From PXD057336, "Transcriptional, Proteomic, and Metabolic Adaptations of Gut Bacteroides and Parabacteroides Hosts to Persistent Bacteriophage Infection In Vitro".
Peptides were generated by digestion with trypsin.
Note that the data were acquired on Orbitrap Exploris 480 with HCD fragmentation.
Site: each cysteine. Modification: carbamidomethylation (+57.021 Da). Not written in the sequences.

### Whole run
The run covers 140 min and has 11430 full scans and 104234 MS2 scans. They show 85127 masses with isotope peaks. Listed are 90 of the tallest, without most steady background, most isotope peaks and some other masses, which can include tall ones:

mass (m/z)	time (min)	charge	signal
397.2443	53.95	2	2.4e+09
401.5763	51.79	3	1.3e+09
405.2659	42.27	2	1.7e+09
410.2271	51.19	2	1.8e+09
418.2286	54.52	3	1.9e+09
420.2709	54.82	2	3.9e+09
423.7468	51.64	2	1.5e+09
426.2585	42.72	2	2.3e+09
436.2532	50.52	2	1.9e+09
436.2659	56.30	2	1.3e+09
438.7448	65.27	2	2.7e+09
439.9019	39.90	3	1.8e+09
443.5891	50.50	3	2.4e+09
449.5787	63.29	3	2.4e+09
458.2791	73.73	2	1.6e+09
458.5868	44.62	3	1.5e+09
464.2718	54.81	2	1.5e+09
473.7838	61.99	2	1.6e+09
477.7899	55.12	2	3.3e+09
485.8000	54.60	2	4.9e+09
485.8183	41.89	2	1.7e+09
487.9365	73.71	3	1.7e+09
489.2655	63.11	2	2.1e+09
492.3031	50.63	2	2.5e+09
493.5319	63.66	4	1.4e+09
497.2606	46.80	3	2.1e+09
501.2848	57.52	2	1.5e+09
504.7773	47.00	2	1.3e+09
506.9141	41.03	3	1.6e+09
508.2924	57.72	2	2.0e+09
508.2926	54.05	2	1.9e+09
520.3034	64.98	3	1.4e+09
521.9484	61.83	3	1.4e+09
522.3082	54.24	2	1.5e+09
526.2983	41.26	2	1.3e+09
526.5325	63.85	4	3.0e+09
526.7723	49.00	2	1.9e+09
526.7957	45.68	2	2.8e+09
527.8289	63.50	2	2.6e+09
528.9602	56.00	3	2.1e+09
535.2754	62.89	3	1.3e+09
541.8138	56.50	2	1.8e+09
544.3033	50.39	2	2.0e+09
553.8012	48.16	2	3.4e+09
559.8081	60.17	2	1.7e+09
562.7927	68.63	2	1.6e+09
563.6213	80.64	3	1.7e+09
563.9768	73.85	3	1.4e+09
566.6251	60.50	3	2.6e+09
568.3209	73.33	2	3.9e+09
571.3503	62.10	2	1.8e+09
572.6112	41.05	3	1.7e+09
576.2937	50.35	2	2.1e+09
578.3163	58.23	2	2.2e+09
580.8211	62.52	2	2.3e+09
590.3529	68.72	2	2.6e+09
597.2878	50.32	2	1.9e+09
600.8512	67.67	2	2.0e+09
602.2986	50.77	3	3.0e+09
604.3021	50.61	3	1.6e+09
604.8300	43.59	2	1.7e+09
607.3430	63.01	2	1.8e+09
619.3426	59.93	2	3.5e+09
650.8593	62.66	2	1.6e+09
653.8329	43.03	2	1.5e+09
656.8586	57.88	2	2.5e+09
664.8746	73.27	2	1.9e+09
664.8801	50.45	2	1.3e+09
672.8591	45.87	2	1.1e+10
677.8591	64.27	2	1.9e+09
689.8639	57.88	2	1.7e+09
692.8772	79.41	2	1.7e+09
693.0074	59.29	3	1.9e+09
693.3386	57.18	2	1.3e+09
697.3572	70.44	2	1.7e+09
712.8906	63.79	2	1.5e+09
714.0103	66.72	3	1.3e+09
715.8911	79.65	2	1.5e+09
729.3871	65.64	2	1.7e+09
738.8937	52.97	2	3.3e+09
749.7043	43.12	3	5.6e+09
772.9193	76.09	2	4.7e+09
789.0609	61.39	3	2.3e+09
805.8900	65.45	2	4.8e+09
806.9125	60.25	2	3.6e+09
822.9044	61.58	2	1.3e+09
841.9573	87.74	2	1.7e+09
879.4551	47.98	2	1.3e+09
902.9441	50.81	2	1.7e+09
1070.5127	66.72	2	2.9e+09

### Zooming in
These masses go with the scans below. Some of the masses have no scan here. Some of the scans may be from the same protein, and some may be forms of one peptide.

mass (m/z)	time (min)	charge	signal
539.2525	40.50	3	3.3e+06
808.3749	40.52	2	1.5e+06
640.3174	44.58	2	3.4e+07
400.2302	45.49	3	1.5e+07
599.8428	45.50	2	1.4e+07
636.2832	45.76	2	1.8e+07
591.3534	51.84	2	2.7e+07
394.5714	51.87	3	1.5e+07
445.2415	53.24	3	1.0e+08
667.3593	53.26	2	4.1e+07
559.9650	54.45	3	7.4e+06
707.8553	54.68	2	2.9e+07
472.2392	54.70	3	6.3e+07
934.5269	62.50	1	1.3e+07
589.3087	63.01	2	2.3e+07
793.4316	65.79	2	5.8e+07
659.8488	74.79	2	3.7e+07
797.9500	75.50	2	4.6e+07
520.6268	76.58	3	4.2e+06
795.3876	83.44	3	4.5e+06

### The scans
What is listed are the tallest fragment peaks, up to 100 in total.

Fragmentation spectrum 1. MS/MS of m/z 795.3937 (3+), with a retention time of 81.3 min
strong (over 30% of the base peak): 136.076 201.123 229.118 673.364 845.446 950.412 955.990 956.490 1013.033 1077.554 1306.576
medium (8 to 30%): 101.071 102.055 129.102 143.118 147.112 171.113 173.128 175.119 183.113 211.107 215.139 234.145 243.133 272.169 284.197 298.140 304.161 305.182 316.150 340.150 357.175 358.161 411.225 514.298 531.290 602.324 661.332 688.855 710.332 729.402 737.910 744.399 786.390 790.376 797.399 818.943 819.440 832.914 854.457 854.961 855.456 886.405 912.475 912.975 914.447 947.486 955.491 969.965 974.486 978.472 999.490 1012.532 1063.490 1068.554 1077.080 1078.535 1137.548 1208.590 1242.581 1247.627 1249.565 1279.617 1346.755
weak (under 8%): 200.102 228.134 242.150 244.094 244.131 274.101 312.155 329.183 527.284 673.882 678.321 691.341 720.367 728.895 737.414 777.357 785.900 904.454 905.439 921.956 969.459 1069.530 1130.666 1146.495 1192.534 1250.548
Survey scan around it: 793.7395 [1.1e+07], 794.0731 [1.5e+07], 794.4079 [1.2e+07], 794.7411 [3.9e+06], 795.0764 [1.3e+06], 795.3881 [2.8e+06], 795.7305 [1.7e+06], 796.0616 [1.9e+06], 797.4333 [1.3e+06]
Annotation:
ion	m/z
a2	201.12
y6	673.36
b2	229.12
y8	845.45
Imm-Y	136.08
y5	602.32
b2-H2O	211.11
y17^2	914.45
y20^2	1078.54
Imm-E	102.06
y7	744.40
b3-H2O	298.14
y1	175.12
y9	974.49
b3	316.15
y18^2	978.47
y10	1137.55
y18-NH3^2	969.97
b12	1247.63
b4-H2O	411.23
y11	1208.59
y16^2	832.91
Imm-Q	101.07
y4	531.29
y15^2	797.40
internal QVE	357.18
y12	1279.62
y2	304.16
internal QV	228.13
internal LQ	242.15
internal SLQ	329.18
internal DK	244.13
internal AQ	200.10
y17-H2O^2	905.44
y20-H2O^2	1069.53
Candidates, best first:
  DISLQYAADKAAYETAAAQVER [99%]
From: Efflux transporter, RND family, MFP subunit (HMPREF2531_00481, A0A139LTW5, Bacteroides intestinalis)
Probable co-eluting peptide: GLIGGELCEM[+15.9949]PLER/2 at m/z 795.38, with b2 171.11, b3 284.20, y4 514.30, b6 527.28, y5 661.33, y6 790.38, y7 950.41, y8 1063.49, y9 1192.53, y11 1306.58

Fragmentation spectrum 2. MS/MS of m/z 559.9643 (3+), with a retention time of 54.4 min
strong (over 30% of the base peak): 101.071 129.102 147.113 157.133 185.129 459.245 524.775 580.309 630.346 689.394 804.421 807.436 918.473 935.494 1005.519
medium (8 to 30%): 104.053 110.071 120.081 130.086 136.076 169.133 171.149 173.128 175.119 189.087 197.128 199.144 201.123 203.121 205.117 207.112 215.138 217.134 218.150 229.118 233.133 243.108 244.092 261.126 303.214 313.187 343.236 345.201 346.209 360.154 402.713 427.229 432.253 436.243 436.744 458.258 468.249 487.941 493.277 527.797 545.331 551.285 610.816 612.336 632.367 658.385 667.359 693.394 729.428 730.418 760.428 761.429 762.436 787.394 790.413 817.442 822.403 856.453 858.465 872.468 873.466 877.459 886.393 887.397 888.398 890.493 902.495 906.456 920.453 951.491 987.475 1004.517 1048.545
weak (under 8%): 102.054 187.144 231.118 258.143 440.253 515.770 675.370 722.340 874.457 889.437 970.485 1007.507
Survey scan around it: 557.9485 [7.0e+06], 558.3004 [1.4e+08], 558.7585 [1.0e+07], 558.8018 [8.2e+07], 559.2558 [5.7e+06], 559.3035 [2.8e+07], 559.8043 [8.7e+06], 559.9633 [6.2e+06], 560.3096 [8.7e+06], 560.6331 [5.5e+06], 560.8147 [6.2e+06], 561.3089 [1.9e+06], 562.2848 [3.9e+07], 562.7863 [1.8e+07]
Annotation:
ion	m/z
y9^2	524.78
y7	804.42
y6	689.39
b6	630.35
y8	951.49
y1	175.12
Imm-F	120.08
y9	1048.55
y12^2	667.36
y6^2	345.20
internal PFD	360.15
b6-H2O	612.34
y5	632.37
y2	303.21
b8-H2O	856.45
a2	189.09
y11^2	610.82
y3	432.25
y7-NH3	787.39
y13^3	487.94
y10-H2O^2	551.29
y7^2	402.71
b4	458.26
internal TKL	343.24
b4-H2O	440.25
y9-H2O^2	515.77
Imm-E	102.05
internal GSI	258.14
b8	874.46
Candidates, best first:
  DTKLTAPFDGSIEKR [99%]
From: Efflux transporter, RND family, MFP subunit (HMPREF2531_00481, A0A139LTW5, Bacteroides intestinalis)

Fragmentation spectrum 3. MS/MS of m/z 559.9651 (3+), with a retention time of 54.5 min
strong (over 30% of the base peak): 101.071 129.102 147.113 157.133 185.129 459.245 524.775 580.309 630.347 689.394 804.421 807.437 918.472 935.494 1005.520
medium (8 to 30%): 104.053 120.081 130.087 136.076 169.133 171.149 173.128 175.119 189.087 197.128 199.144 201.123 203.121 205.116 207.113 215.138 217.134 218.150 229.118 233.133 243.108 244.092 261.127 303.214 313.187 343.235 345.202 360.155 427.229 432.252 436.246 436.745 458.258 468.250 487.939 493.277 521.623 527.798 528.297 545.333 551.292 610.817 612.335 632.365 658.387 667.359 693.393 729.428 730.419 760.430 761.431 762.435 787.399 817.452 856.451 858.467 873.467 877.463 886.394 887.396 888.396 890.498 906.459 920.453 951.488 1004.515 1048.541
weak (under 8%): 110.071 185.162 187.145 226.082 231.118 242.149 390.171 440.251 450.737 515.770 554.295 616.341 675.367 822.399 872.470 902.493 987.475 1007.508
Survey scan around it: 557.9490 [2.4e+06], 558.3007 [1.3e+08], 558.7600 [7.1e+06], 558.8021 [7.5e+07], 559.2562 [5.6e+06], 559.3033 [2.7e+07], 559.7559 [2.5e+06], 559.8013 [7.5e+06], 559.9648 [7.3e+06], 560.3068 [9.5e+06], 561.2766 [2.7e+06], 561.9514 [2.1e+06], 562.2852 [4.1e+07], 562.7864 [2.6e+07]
The same precursor as scan 2 and at about the same time. Recurring here: scan 2's y6^2, y7, y8, y9, y9^2, y11^2, y12^2 and y13^3.
Annotation:
ion	m/z
y9^2	524.78
y7	804.42
y6	689.39
b6	630.35
y1	175.12
Imm-F	120.08
y8	951.49
y12^2	667.36
y6^2	345.20
y9	1048.54
b6-H2O	612.34
internal PFD	360.16
y2	303.21
b8-H2O	856.45
y11^2	610.82
a2	189.09
y3	432.25
y7-NH3	787.40
y10-H2O^2	551.29
internal TKL	343.24
y13^3	487.94
b4	458.26
y14^3	521.62
y9-H2O^2	515.77
b4-H2O	440.25
prec-NH3^3	554.30
Candidates, best first:
  DTKLTAPFDGSIEKR [99%]
From: Efflux transporter, RND family, MFP subunit (HMPREF2531_00481, A0A139LTW5, Bacteroides intestinalis)

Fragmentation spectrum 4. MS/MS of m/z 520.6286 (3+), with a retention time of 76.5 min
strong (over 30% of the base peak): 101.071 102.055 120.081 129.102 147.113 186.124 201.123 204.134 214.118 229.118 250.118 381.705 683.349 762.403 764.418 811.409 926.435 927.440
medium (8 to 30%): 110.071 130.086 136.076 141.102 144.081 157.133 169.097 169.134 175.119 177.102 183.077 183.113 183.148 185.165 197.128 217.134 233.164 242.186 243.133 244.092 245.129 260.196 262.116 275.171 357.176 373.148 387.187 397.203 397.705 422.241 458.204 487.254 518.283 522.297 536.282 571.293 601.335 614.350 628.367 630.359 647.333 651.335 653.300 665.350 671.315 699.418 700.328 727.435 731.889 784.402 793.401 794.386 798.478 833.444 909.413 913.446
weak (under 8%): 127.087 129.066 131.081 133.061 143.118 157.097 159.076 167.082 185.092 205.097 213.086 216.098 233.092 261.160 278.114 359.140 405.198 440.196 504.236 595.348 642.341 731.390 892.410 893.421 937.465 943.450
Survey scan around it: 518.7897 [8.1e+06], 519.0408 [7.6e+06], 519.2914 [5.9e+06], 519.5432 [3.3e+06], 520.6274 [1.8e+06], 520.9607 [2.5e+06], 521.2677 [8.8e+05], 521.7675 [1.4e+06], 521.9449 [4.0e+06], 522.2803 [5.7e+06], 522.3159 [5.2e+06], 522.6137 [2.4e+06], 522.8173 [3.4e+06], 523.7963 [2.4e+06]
Annotation:
ion	m/z
y6	762.40
y1-H2O	129.10
Imm-F	120.08
y6^2	381.71
Imm-E	102.06
y1	147.11
b6	628.37
b7	727.44
y5	665.35
y12-NH3^2	651.34
y4	518.28
y1-NH3	130.09
y7	833.44
internal PFLE	487.25
b3-H2O^2	169.13
b2	242.19
y3-H2O	387.19
b8	798.48
y3	405.20
Candidates, best first:
  IKLASDVAPFLEEK [99%]
From: Efflux transporter, RND family, MFP subunit (HMPREF2531_00481, A0A139LTW5, Bacteroides intestinalis)

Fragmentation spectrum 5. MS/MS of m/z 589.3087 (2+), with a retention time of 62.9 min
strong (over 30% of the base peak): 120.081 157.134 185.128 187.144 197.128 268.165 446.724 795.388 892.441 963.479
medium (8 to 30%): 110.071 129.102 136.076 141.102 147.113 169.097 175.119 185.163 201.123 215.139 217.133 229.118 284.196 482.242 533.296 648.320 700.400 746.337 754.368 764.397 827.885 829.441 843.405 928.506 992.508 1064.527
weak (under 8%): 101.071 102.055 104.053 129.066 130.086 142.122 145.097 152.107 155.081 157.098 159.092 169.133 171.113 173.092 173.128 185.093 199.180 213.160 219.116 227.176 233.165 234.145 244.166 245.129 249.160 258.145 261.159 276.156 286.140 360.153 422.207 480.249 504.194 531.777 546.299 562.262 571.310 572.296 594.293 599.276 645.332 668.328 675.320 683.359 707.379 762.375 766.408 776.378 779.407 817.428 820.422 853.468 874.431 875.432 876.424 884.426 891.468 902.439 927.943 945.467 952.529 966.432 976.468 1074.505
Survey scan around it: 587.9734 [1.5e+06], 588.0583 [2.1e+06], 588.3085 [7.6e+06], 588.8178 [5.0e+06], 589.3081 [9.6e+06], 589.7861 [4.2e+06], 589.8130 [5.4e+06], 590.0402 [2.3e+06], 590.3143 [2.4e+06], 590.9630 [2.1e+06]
Annotation:
ion	m/z
y8	892.44
y8^2	446.72
b2-H2O	197.13
y9	963.48
Imm-F	120.08
b3-H2O	268.17
y7	795.39
a2	187.14
y1-H2O	129.10
b2	215.14
y6	648.32
y9^2	482.24
y1	147.11
y10	1064.53
y5	533.30
internal SI	201.12
internal PF-CO	217.13
internal AP-CO	141.10
internal AP	169.10
y1-NH3	130.09
Imm-E	102.06
internal PFD	360.15
internal TA-CO	145.10
y2	276.16
y2-H2O	258.15
internal TA	173.09
internal PF	245.13
y9-H2O	945.47
y8-H2O	874.43
internal SI-CO	173.13
internal TA-H2O	155.08
Candidates, best first:
  LTAPFDGSIEK [99%]
From: Efflux transporter, RND family, MFP subunit (HMPREF2531_00481, A0A139LTW5, Bacteroides intestinalis)

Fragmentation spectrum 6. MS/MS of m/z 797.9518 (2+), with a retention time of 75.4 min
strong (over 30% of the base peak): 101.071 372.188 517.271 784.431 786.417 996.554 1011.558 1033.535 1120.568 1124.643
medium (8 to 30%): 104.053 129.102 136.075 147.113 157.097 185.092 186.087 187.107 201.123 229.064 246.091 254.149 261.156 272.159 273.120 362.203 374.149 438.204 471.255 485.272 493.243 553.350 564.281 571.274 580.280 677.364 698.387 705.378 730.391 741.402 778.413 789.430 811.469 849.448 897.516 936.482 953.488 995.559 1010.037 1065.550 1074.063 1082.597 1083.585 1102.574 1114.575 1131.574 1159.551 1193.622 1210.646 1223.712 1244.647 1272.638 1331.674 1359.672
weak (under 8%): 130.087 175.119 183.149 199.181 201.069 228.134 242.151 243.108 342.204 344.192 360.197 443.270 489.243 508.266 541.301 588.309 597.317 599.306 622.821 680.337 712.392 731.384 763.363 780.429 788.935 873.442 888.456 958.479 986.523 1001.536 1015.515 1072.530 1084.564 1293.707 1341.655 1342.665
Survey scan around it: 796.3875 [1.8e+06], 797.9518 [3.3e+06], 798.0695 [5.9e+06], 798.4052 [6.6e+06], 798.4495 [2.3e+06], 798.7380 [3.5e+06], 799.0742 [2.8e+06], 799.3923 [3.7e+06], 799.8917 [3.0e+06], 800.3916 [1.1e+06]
Annotation:
ion	m/z
y7	784.43
y9	1011.56
y10	1124.64
b4	372.19
Imm-Q	101.07
y11	1223.71
b5	471.26
y8	897.52
internal SGQ	273.12
b7	698.39
prec-NH3^2	789.43
b8	811.47
b2	187.11
y3	360.20
y4	489.24
y1	175.12
a4	344.19
y5	588.31
prec-H2O^2	788.94
Candidates, best first:
  VSGQVINLPVVEGQR [99%]
From: Efflux transporter, RND family, MFP subunit (HMPREF2531_00481, A0A139LTW5, Bacteroides intestinalis)
Probable co-eluting peptide: MNQLSDRLNSLSPSATLAMSQK/3 at m/z 798.07, with y1 147.11, b2 246.09, y3 362.20, b3 374.15, y4 493.24, y5 564.28, y6 677.36, y7 778.41, y8 849.45, y9 936.48, b8 958.48, y10 1033.54, y11 1120.57, b10 1159.55, b11 1272.64, b12 1359.67

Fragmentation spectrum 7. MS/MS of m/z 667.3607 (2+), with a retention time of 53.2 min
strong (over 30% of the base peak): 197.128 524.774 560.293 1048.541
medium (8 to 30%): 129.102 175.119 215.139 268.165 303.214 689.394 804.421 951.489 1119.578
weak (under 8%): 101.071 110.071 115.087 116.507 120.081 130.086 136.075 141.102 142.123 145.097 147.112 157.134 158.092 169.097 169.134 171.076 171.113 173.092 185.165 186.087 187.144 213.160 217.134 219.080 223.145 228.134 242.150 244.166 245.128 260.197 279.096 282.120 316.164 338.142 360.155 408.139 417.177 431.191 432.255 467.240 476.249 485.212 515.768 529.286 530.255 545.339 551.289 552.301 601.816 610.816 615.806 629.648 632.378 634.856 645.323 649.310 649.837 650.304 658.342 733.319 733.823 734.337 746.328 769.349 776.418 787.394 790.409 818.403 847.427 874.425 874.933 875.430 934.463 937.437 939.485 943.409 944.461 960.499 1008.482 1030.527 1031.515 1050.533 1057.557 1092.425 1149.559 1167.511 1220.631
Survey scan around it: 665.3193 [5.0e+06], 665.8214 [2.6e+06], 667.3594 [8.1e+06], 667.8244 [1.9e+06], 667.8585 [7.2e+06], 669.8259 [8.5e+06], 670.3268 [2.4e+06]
Against scan 5, this peptide measures about 156.10 Da heavier. Shared peaks include that scan's b2. Moved by the same mass: that scan's y1 to 303.21 (y2 here), y2 to 432.26 (y3 here), y5 to 689.39 (y6 here), y6 to 804.42 (y7 here), y7 to 951.49 (y8 here).
Annotation:
ion	m/z
y9^2	524.77
y9	1048.54
y10^2	560.29
b2-H2O	197.13
y7	804.42
y6	689.39
b3-H2O	268.17
y8	951.49
y10	1119.58
y2	303.21
b2	215.14
y1	175.12
internal PF-CO	217.13
a2	187.14
Imm-F	120.08
internal PFD	360.16
y11^2	610.82
y8^2	476.25
internal PF	245.13
y9-H2O^2	515.77
internal AP	169.10
y11	1220.63
internal AP-CO	141.10
y8-H2O^2	467.24
y1-NH3	158.09
internal APFD	431.19
y8-NH3	934.46
y3	432.26
y10-H2O^2	551.29
y5	632.38
b6	645.32
internal TA	173.09
y11-H2O^2	601.82
y7-NH3	787.39
internal PFDG	417.18
y9-H2O	1030.53
internal TA-CO	145.10
y4	545.34
internal APF	316.16
Candidates, best first:
  LTAPFDGSIEKR [99%]
From: Efflux transporter, RND family, MFP subunit (HMPREF2531_00481, A0A139LTW5, Bacteroides intestinalis)
Probable co-eluting peptide: NATNSGFLPEER/2 at m/z 667.82, with b2 186.09, y4 530.26, y6 790.41, y7 847.43, y10 1149.56

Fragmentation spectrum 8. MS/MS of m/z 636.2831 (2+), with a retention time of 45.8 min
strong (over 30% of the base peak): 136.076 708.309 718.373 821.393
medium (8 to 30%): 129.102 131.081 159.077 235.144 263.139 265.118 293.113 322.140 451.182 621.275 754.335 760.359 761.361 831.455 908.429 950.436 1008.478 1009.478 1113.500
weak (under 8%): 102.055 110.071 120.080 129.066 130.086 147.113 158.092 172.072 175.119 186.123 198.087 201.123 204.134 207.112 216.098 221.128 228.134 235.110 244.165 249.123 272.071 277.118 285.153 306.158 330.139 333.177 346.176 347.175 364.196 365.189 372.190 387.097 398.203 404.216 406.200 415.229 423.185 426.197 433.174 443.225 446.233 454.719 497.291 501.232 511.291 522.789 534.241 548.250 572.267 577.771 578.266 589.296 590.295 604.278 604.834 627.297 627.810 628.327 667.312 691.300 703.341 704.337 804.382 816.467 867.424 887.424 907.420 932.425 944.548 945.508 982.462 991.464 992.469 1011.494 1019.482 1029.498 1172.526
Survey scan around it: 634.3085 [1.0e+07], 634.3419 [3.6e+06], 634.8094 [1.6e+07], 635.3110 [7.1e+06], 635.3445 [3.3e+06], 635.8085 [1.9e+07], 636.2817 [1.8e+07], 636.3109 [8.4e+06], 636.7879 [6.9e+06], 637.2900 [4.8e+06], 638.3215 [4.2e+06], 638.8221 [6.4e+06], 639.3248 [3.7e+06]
Annotation:
ion	m/z
Imm-Y	136.08
y6	708.31
y7	821.39
y8	950.44
internal YE	293.11
y5	621.28
b3	322.14
internal YE-CO	265.12
b2	159.08
a2	131.08
y9	1113.50
b4	451.18
y1	175.12
y8-H2O	932.43
y4	534.24
a4	423.19
internal YEL	406.20
internal LS	201.12
b4-H2O	433.17
internal AY	235.11
Imm-E	102.06
internal AY-CO	207.11
y2	306.16
y1-NH3	158.09
y9-H2O^2	548.25
Candidates, best first:
  SAYELSSNNMR [90%]
From: Efflux transporter, RND family, MFP subunit (HMPREF2531_00481, A0A139LTW5, Bacteroides intestinalis)
Probable co-eluting peptide: VYTFGNGQAEGK/2 at m/z 635.81, with y1 147.11, y2 204.13, b2 263.14, y3 333.18, y4 404.22, y6 589.30, y7 703.34, y8 760.36, y10 1008.48

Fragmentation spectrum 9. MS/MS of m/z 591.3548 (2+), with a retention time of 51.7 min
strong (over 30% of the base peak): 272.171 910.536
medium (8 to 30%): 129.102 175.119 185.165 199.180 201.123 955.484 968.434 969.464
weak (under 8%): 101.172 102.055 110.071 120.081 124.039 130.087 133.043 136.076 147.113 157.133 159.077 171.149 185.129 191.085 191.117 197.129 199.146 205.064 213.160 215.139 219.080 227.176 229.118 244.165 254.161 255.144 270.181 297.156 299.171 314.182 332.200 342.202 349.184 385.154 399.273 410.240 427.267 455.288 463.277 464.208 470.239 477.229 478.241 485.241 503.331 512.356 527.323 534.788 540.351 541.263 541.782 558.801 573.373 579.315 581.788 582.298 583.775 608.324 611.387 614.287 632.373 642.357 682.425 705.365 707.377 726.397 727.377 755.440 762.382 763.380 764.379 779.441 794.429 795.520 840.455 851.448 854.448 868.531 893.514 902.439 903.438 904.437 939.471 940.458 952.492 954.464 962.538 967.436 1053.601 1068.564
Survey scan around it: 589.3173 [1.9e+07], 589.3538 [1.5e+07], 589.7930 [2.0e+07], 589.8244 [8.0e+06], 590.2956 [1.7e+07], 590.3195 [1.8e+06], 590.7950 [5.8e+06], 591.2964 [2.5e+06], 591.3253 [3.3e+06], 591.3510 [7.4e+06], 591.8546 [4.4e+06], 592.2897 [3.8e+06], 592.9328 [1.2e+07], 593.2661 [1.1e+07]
Annotation:
ion	m/z
y2	272.17
b9	910.54
y1	175.12
b5	540.35
y7	755.44
y6	642.36
y10	1053.60
b7	682.43
b4	427.27
b6	611.39
a5	512.36
y2-NH3	255.14
internal GQL	299.17
y8	868.53
y2-H2O	254.16
b3	314.18
b9-NH3	893.51
a4	399.27
b3-NH3	297.16
b4-NH3	410.24
Candidates, best first:
  KGQLIAAIDPR [99%]
From: Efflux transporter, RND family, MFP subunit (HMPREF2531_00481, A0A139LTW5, Bacteroides intestinalis)

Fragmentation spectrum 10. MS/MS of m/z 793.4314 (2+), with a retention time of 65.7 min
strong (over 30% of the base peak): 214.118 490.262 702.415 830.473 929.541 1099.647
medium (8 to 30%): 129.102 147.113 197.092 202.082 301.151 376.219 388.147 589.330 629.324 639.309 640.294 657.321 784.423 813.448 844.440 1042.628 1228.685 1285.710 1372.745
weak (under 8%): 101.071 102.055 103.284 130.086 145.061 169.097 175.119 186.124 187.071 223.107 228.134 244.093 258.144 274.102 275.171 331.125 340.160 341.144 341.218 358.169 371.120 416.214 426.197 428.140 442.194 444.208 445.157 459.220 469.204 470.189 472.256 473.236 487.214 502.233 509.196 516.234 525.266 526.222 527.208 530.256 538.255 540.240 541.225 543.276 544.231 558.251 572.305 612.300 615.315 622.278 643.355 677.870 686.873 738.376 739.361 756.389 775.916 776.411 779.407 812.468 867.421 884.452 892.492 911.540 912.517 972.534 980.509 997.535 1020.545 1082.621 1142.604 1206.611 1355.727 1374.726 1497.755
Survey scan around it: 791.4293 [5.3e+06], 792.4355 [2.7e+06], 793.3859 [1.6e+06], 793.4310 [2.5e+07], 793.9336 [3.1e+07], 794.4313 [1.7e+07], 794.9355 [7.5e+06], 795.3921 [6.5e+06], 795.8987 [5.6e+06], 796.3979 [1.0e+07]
Annotation:
ion	m/z
y8	929.54
y10	1099.65
y7	830.47
y4	490.26
b2	214.12
y6	702.42
y13	1372.75
y5	589.33
y12	1285.71
y7-NH3	813.45
b7-NH3	640.29
y9	1042.63
y11	1228.69
y3	376.22
b3	301.15
y1	147.11
prec-H2O^2	784.42
b7	657.32
y1-H2O	129.10
internal NS	202.08
a7	629.32
b2-NH3	197.09
internal NSGE	388.15
b7-H2O	639.31
internal SGE	274.10
b6-NH3	527.21
b5	487.21
internal SGEG	331.13
a2	186.12
y8-NH3	912.52
y2	275.17
y7-H2O	812.47
Imm-Q	101.07
b8-NH3	739.36
y4-NH3	473.24
b10	997.54
b8	756.39
b6	544.23
y10-NH3	1082.62
b4-H2O	340.16
internal GEG	244.09
b5-H2O	469.20
b5-NH3	470.19
y1-NH3	130.09
y2-NH3	258.14
b10-NH3	980.51
internal VQ	228.13
b6-H2O	526.22
internal GE	187.07
b4-NH3	341.14
y13-H2O^2	677.87
b9	884.45
y12^2	643.36
y13-NH3	1355.73
internal SG	145.06
b8-H2O	738.38
internal IVQ	341.22
y5-NH3	572.31
b4	358.17
a5	459.22
y4-H2O	472.26
b9-NH3	867.42
y13^2	686.87
Imm-E	102.06
Candidates, best first:
  VNSGEGIVQLVNTQK [98%]
From: Efflux transporter, RND family, MFP subunit (HMPREF2531_00481, A0A139LTW5, Bacteroides intestinalis)
Probable co-eluting peptide: SYQDAQIQLAEYR/2 at m/z 792.89, with y1 175.12, y6 779.41, y7 892.49, y8 1020.55, y10 1206.61

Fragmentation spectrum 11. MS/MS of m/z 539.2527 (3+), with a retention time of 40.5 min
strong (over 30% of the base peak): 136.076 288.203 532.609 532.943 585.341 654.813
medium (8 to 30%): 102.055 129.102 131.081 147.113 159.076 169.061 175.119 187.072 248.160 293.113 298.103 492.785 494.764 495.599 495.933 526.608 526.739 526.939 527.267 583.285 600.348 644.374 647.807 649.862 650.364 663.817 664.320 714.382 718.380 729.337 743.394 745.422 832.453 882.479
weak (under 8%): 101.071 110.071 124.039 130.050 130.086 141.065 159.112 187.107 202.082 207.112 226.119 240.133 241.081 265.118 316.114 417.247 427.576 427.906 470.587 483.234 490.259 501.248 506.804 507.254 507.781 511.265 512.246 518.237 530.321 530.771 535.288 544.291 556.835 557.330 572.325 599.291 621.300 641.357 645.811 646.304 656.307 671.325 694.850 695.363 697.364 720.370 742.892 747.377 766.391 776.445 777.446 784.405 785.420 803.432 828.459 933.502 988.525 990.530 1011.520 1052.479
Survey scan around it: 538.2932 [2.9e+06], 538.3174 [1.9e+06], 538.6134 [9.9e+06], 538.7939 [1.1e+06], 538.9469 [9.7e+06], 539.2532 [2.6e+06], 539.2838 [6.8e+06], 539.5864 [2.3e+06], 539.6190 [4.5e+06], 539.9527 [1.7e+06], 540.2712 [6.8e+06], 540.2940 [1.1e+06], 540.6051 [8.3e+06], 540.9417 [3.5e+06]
Annotation:
ion	m/z
Imm-Y	136.08
Imm-E	102.06
y1-H2O	129.10
a2	131.08
y10^2	583.29
y12^2	729.34
b2	159.08
y11^2	647.81
y2	248.16
y1	147.11
y9^2	526.74
b2-H2O	141.07
y9	1052.48
y1-NH3	130.09
Candidates, best first:
  SAYELSSNNMRDTK [90%]
From: Efflux transporter, RND family, MFP subunit (HMPREF2531_00481, A0A139LTW5, Bacteroides intestinalis)

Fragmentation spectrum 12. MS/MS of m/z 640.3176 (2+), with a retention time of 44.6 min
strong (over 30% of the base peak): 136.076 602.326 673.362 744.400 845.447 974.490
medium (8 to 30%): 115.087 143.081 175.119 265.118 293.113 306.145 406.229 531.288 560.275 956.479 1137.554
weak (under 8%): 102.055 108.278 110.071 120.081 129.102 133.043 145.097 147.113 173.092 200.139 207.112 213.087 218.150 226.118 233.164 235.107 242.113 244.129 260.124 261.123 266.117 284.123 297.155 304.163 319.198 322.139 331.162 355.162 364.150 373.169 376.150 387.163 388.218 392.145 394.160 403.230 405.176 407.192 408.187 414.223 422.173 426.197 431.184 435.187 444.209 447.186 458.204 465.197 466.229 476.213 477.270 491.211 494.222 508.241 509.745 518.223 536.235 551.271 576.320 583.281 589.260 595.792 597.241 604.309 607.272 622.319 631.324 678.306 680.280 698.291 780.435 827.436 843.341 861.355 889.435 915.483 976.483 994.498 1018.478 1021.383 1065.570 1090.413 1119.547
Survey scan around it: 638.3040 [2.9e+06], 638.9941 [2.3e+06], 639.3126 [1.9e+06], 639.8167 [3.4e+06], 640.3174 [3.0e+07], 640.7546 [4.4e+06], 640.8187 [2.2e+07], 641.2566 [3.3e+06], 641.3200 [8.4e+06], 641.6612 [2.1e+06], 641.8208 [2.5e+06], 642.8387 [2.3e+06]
Compared with scan 1, this peptide measures about 1104.54 Da lighter. Shared peaks include scan 1's y2, y4, y5, y6, y7, y8, y9 and y10.
Annotation:
ion	m/z
Imm-Y	136.08
y8	845.45
y7	744.40
y6	673.36
y9	974.49
y5	602.33
internal YE	293.11
b3	306.15
internal YE-CO	265.12
y4	531.29
y10	1137.55
y1	175.12
y9-H2O	956.48
a2	115.09
b2	143.08
y10-H2O^2	560.28
internal AY	235.11
internal YET	394.16
y3	403.23
y2	304.16
b4	435.19
internal AY-CO	207.11
internal YET-H2O	376.15
b5-H2O	518.22
internal TA	173.09
a4	407.19
b6-H2O	589.26
internal AYE	364.15
b5	536.24
y8-H2O^2	414.22
b6	607.27
internal TAA	244.13
y8-H2O	827.44
internal AYET	465.20
b7	678.31
y10-H2O	1119.55
internal ETAA	373.17
internal TAA-H2O	226.12
a5	508.24
internal TA-CO	145.10
Imm-E	102.06
y11-H2O^2	595.79
Candidates, best first:
  AAYETAAAQVER [99%]
From: Efflux transporter, RND family, MFP subunit (HMPREF2531_00481, A0A139LTW5, Bacteroides intestinalis)

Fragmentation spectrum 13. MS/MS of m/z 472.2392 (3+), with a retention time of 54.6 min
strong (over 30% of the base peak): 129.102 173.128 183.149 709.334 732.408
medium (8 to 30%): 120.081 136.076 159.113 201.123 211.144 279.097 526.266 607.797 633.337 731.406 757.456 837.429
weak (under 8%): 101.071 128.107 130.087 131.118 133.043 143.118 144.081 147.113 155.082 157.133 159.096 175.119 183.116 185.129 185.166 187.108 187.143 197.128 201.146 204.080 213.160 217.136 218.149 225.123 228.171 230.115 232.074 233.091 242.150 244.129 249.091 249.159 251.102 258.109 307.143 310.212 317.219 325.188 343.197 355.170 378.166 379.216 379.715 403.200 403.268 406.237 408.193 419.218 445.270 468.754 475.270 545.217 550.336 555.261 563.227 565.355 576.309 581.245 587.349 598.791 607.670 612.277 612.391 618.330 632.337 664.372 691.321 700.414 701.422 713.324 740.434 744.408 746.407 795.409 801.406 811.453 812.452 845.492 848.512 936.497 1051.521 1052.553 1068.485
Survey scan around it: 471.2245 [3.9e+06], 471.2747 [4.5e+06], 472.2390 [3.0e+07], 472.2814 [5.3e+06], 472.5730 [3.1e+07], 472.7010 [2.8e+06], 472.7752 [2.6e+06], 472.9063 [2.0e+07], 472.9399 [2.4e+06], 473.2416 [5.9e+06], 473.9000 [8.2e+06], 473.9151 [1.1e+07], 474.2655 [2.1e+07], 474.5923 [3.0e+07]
Annotation:
ion	m/z
a2	173.13
y1-H2O	129.10
y6	709.33
Imm-Y	136.08
y10^2	607.80
b2	201.12
internal YD	279.10
Imm-F	120.08
y7	837.43
y9^2	526.27
y1	147.11
internal VK	228.17
y7^2	419.22
y8^2	468.75
y2	307.14
y6^2	355.17
y8	936.50
y6-H2O	691.32
y3	408.19
y1-NH3	130.09
internal YD-CO	251.10
y5	612.28
internal YDV	378.17
y9	1051.52
Imm-C(cam)	133.04
internal PGFTC	563.23
internal PGFT	403.20
y10-H2O^2	598.79
y4	555.26
internal PG	155.08
internal DVK	343.20
b2-H2O	183.12
Candidates, best first:
  SLYDVKPGFTCK [99%]
From: Efflux transporter, RND family, MFP subunit (HMPREF2531_00481, A0A139LTW5, Bacteroides intestinalis)

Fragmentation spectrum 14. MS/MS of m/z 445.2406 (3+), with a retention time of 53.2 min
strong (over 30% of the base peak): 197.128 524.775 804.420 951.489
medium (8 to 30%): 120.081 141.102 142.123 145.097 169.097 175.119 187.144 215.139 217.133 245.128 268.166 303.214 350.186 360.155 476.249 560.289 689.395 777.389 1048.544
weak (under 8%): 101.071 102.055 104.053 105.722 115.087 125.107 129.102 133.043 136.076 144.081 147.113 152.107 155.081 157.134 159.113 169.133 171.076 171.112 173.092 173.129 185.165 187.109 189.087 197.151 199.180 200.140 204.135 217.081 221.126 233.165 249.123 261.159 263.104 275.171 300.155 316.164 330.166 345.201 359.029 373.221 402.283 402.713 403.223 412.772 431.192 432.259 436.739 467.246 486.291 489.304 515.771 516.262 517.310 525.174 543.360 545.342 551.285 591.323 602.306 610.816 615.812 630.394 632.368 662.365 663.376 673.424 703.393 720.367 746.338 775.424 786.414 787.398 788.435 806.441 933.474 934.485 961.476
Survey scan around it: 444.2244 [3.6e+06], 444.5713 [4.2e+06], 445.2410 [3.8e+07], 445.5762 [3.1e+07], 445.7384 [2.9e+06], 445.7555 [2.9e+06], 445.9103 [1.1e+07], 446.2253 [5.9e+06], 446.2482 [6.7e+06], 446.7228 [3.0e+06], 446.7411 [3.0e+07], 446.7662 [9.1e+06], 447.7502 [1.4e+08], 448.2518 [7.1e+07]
The same neutral mass as scan 7, at another charge and at about the same time. Shared peaks include scan 7's y6, y7, y8, y8^2, y9, y9^2, y10^2 and y11^2.
Annotation:
ion	m/z
y9^2	524.78
y7	804.42
y8	951.49
b2-H2O	197.13
Imm-F	120.08
a2	187.14
y10^2	560.29
y6	689.40
internal PF-CO	217.13
y9^3	350.19
b2	215.14
y2	303.21
y8^2	476.25
internal AP-CO	141.10
y1	175.12
internal PFD	360.16
y9	1048.54
b3-H2O	268.17
internal AP	169.10
internal TA-CO	145.10
internal PF	245.13
y9-NH3^2	516.26
y9-H2O^2	515.77
y3	432.26
internal TA	173.09
y5	632.37
y7^2	402.71
y6^2	345.20
y4	545.34
internal APFD	431.19
y11^2	610.82
Imm-E	102.06
y10-H2O^2	551.29
y7-H2O	786.41
internal APF	316.16
y8-H2O M+1	934.49
y7-NH3	787.40
y8-H2O	933.47
internal TA-H2O	155.08
internal FD	263.10
y11-NH3^2	602.31
y8-H2O^2	467.25
internal SIE	330.17
Candidates, best first:
  LTAPFDGSIEKR [99%]
From: Efflux transporter, RND family, MFP subunit (HMPREF2531_00481, A0A139LTW5, Bacteroides intestinalis)

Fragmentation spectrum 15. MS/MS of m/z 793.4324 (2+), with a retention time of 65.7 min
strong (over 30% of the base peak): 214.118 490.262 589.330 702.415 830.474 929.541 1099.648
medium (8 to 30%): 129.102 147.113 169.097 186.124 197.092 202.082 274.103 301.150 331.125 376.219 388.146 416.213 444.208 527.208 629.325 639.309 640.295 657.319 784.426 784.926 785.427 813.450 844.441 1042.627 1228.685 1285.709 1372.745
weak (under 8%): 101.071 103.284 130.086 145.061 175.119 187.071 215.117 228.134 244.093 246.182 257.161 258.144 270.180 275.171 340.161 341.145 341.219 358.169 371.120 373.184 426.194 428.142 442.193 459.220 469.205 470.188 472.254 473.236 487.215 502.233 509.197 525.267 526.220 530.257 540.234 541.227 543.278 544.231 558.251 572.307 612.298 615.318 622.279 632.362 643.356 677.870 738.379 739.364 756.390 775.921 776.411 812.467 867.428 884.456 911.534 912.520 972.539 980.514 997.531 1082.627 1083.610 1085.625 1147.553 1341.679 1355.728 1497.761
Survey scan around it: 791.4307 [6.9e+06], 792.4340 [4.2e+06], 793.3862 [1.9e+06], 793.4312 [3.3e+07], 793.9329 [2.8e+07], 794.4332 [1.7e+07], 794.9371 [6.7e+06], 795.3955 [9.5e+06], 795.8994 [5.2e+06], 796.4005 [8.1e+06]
Same precursor as scan 10 and at about the same time. Shared peaks include scan 10's y7, y8, y9, y10, y11, y12, y12^2 and y13.
Annotation:
ion	m/z
y8	929.54
y10	1099.65
y7	830.47
y4	490.26
b2	214.12
y6	702.42
y5	589.33
y13	1372.75
y12	1285.71
y7-NH3	813.45
b7-NH3	640.30
prec-H2O^2 M+2	785.43
y9	1042.63
y3	376.22
y1	147.11
b3	301.15
y11	1228.69
internal NS	202.08
b2-NH3	197.09
y1-H2O	129.10
prec-H2O^2 M+1	784.93
b7	657.32
internal NSGE	388.15
b7-H2O	639.31
a7	629.33
internal SGE	274.10
a2	186.12
prec-H2O^2	784.43
internal SGEG	331.13
b6-NH3	527.21
y8-NH3	912.52
b5	487.22
y2	275.17
b8-NH3	739.36
y4-NH3	473.24
y7-H2O	812.47
internal GE	187.07
y2-NH3	258.14
b4-H2O	340.16
b6	544.23
b5-NH3	470.19
internal IVQ	341.22
b8	756.39
y1-NH3	130.09
b10	997.53
Imm-Q	101.07
y10-NH3	1082.63
internal GEG	244.09
b5-H2O	469.21
b4-NH3	341.15
internal VQ	228.13
y4-H2O	472.25
internal SG	145.06
y13-NH3	1355.73
y12^2	643.36
b8-H2O	738.38
y5-NH3	572.31
y13-H2O^2	677.87
y2-H2O	257.16
a5	459.22
y8-H2O	911.53
b4	358.17
b9-NH3	867.43
internal GIV	270.18
Candidates, best first:
  VNSGEGIVQLVNTQK [98%]
From: Efflux transporter, RND family, MFP subunit (HMPREF2531_00481, A0A139LTW5, Bacteroides intestinalis)

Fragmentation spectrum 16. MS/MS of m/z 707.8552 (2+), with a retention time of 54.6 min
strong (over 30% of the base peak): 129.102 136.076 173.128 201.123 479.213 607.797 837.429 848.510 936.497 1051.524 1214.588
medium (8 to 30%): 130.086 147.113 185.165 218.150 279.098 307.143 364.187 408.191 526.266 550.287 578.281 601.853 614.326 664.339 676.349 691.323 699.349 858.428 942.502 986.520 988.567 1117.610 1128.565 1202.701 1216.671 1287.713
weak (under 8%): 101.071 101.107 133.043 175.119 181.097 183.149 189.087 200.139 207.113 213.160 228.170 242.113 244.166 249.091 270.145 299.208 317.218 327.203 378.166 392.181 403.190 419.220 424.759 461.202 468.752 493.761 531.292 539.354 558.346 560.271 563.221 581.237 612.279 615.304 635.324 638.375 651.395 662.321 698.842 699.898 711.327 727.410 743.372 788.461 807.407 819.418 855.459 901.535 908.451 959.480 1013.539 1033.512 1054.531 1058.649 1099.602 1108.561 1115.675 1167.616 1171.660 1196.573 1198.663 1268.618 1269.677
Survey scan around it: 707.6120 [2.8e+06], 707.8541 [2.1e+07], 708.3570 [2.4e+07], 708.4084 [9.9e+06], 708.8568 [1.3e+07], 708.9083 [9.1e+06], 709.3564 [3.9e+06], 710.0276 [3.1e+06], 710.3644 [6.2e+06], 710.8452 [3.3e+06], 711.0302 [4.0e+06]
The same neutral mass as scan 13, in a different charge state and at about the same time. The peaks in common include that scan's y5, y7, y7^2, y8, y8^2, y9, y9^2 and y10^2.
Annotation:
ion	m/z
a2	173.13
Imm-Y	136.08
y1-H2O	129.10
b2	201.12
y10^2	607.80
y7	837.43
y10	1214.59
y9	1051.52
b4	479.21
y8	936.50
y1	147.11
y2	307.14
internal YD	279.10
y6-H2O	691.32
y3	408.19
b5	578.28
a5	550.29
y9^2	526.27
b3	364.19
y11^2	664.34
y1-NH3	130.09
internal VK	228.17
y8^2	468.75
y5	612.28
internal YDV	378.17
Imm-C(cam)	133.04
y7-H2O	819.42
b5-H2O	560.27
b4-H2O	461.20
y7^2	419.22
internal LYD	392.18
y10-H2O	1196.57
b10	1108.56
y9-H2O	1033.51
Imm-K	101.11
Candidates, best first:
  SLYDVKPGFTCK [99%]
From: Efflux transporter, RND family, MFP subunit (HMPREF2531_00481, A0A139LTW5, Bacteroides intestinalis)
Probable co-eluting peptide: KAVESLTQELVAK/2 at m/z 708.41, with b2 200.14, y2 218.15, b3 299.21, y3 317.22, y8 901.54, b9 986.52, y9 988.57, b10 1099.60, y10 1117.61, b11 1198.66, y11 1216.67, y12 1287.71

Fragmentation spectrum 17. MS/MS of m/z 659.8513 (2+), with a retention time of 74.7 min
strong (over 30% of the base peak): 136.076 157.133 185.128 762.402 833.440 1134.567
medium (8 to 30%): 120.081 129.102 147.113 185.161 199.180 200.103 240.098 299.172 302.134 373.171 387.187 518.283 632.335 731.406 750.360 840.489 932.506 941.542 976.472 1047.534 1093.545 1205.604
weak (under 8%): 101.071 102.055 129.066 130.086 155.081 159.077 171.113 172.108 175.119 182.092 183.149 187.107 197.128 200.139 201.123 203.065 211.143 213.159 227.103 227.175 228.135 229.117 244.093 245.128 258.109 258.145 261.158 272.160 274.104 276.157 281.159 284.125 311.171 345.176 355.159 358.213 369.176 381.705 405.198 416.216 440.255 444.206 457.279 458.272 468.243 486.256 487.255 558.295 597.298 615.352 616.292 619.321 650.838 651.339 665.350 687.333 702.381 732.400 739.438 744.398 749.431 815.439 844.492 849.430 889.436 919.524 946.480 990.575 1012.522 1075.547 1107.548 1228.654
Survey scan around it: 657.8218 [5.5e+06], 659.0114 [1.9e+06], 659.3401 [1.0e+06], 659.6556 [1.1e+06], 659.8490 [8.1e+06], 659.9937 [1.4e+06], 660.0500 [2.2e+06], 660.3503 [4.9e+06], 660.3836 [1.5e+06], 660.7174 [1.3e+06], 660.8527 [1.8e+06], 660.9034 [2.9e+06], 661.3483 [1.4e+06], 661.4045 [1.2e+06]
Against scan 4, the neutral mass is about 241.18 Da lighter. The peaks in common include that scan's y1, y3, y4, y5, y6, y6^2 and y7. Moved by the same mass: that scan's b6 to 387.19 (b4 here), b7 to 486.26 (b5 here).
Annotation:
ion	m/z
y6	762.40
y7	833.44
y10	1134.57
a2	157.13
b2	185.13
y8	932.51
y1-H2O	129.10
y11	1205.60
y9	1047.53
b4	387.19
internal SDV	302.13
internal ASDV	373.17
y1	147.11
y4	518.28
Imm-F	120.08
b3	272.16
b4-H2O	369.18
internal PFLE	487.26
b5	486.26
y3	405.20
internal ASD	274.10
Imm-E	102.06
y1-NH3	130.09
prec-NH3^2	651.34
internal SD	203.07
internal PF	245.13
y2	276.16
y5	665.35
y6^2	381.71
internal PFL	358.21
internal FL	261.16
y2-H2O	258.15
internal VA	171.11
internal AS	159.08
prec-H2O^2	650.84
b5-H2O	468.24
y6-H2O	744.40
internal SDV-H2O	284.13
Candidates, best first:
  LASDVAPFLEEK [99%]
From: Efflux transporter, RND family, MFP subunit (HMPREF2531_00481, A0A139LTW5, Bacteroides intestinalis)
Probable co-eluting peptide: QAVPLLKSEAPIVGTGIER/3 at m/z 660.05, with y1 175.12, b2 200.10, b3 299.17, y6 632.34, y7 731.41, y8 844.49, y9 941.54, y12 1228.65

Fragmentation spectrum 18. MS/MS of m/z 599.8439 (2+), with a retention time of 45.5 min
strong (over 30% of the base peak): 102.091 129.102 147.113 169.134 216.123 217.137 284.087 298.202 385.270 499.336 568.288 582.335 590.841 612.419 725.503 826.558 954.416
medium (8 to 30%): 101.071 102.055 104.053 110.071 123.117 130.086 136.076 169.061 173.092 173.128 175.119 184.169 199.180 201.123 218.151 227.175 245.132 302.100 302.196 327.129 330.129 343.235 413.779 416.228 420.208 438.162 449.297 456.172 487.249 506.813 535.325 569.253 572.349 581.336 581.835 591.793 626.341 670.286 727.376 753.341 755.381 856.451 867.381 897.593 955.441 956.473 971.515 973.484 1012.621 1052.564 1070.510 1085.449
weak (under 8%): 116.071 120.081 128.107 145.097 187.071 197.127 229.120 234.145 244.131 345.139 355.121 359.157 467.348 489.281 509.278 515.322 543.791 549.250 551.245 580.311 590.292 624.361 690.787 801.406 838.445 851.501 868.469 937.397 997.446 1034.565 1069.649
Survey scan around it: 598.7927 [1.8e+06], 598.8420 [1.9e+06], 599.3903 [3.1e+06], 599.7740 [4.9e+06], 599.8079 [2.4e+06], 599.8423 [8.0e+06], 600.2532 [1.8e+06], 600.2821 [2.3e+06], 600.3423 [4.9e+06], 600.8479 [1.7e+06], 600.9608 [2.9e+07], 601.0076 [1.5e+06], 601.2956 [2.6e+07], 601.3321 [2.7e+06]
Annotation:
ion	m/z
prec-H2O^2	590.84
y1-H2O	129.10
y7	826.56
y6	725.50
y5	612.42
y1	147.11
y5-NH3^2	298.20
y4	499.34
b3-H2O	284.09
y8	897.59
b3	302.10
b5-H2O	456.17
y1-NH3	130.09
y8^2	449.30
y3	343.24
a1	102.06
b10	1052.56
y10^2	535.33
b8	856.45
y9	1012.62
b2-H2O	169.06
b6-H2O	569.25
y9^2	506.81
y7^2	413.78
b4-H2O	355.12
b2	187.07
b8-H2O	838.45
internal GDAT	345.14
y10	1069.65
b10-H2O	1034.57
Candidates, best first:
  EGDATLIRPVK [99%]
From: Efflux transporter, RND family, MFP subunit (HMPREF2531_00481, A0A139LTW5, Bacteroides intestinalis)
Probable co-eluting peptide: LMSNGFEGESK/2 at m/z 599.77, with y2 234.15, b2 245.13, y4 420.21, y5 549.25, y7 753.34, y8 867.38, y9 954.42

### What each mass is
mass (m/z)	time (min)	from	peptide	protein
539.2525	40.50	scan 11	SAYELSSNNMRDTK	Efflux transporter, RND family, MFP subunit (A0A139LTW5)
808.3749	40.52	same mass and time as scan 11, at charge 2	SAYELSSNNMRDTK	Efflux transporter, RND family, MFP subunit (A0A139LTW5)
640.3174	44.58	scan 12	AAYETAAAQVER	Efflux transporter, RND family, MFP subunit (A0A139LTW5)
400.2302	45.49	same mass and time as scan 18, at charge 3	EGDATLIRPVK	Efflux transporter, RND family, MFP subunit (A0A139LTW5)
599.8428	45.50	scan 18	EGDATLIRPVK	Efflux transporter, RND family, MFP subunit (A0A139LTW5)
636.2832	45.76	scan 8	SAYELSSNNMR	Efflux transporter, RND family, MFP subunit (A0A139LTW5)
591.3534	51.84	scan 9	KGQLIAAIDPR	Efflux transporter, RND family, MFP subunit (A0A139LTW5)
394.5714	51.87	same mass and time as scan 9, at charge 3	KGQLIAAIDPR	Efflux transporter, RND family, MFP subunit (A0A139LTW5)
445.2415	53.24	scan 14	LTAPFDGSIEKR	Efflux transporter, RND family, MFP subunit (A0A139LTW5)
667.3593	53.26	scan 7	LTAPFDGSIEKR	Efflux transporter, RND family, MFP subunit (A0A139LTW5)
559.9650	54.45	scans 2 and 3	DTKLTAPFDGSIEKR	Efflux transporter, RND family, MFP subunit (A0A139LTW5)
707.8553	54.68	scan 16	SLYDVKPGFTCK	Efflux transporter, RND family, MFP subunit (A0A139LTW5)
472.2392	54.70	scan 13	SLYDVKPGFTCK	Efflux transporter, RND family, MFP subunit (A0A139LTW5)
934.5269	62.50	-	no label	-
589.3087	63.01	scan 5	LTAPFDGSIEK	Efflux transporter, RND family, MFP subunit (A0A139LTW5)
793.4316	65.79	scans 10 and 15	VNSGEGIVQLVNTQK	Efflux transporter, RND family, MFP subunit (A0A139LTW5)
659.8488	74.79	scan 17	LASDVAPFLEEK	Efflux transporter, RND family, MFP subunit (A0A139LTW5)
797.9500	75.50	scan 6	VSGQVINLPVVEGQR	Efflux transporter, RND family, MFP subunit (A0A139LTW5)
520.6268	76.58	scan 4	IKLASDVAPFLEEK	Efflux transporter, RND family, MFP subunit (A0A139LTW5)
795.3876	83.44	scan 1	DISLQYAADKAAYETAAAQVER	Efflux transporter, RND family, MFP subunit (A0A139LTW5)

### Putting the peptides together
- Scans 1, 2, 3, 4, 5, 6, 7, 8, 9, 10, 11, 12, 13, 14, 15, 16, 17 and 18: 14 peptides of Efflux transporter, RND family, MFP subunit (HMPREF2531_00481, A0A139LTW5, Bacteroides intestinalis). These scans cover residues 23-33, 63-77, 80-112, 139-164, 172-186 and 251-276 of its 350 residues.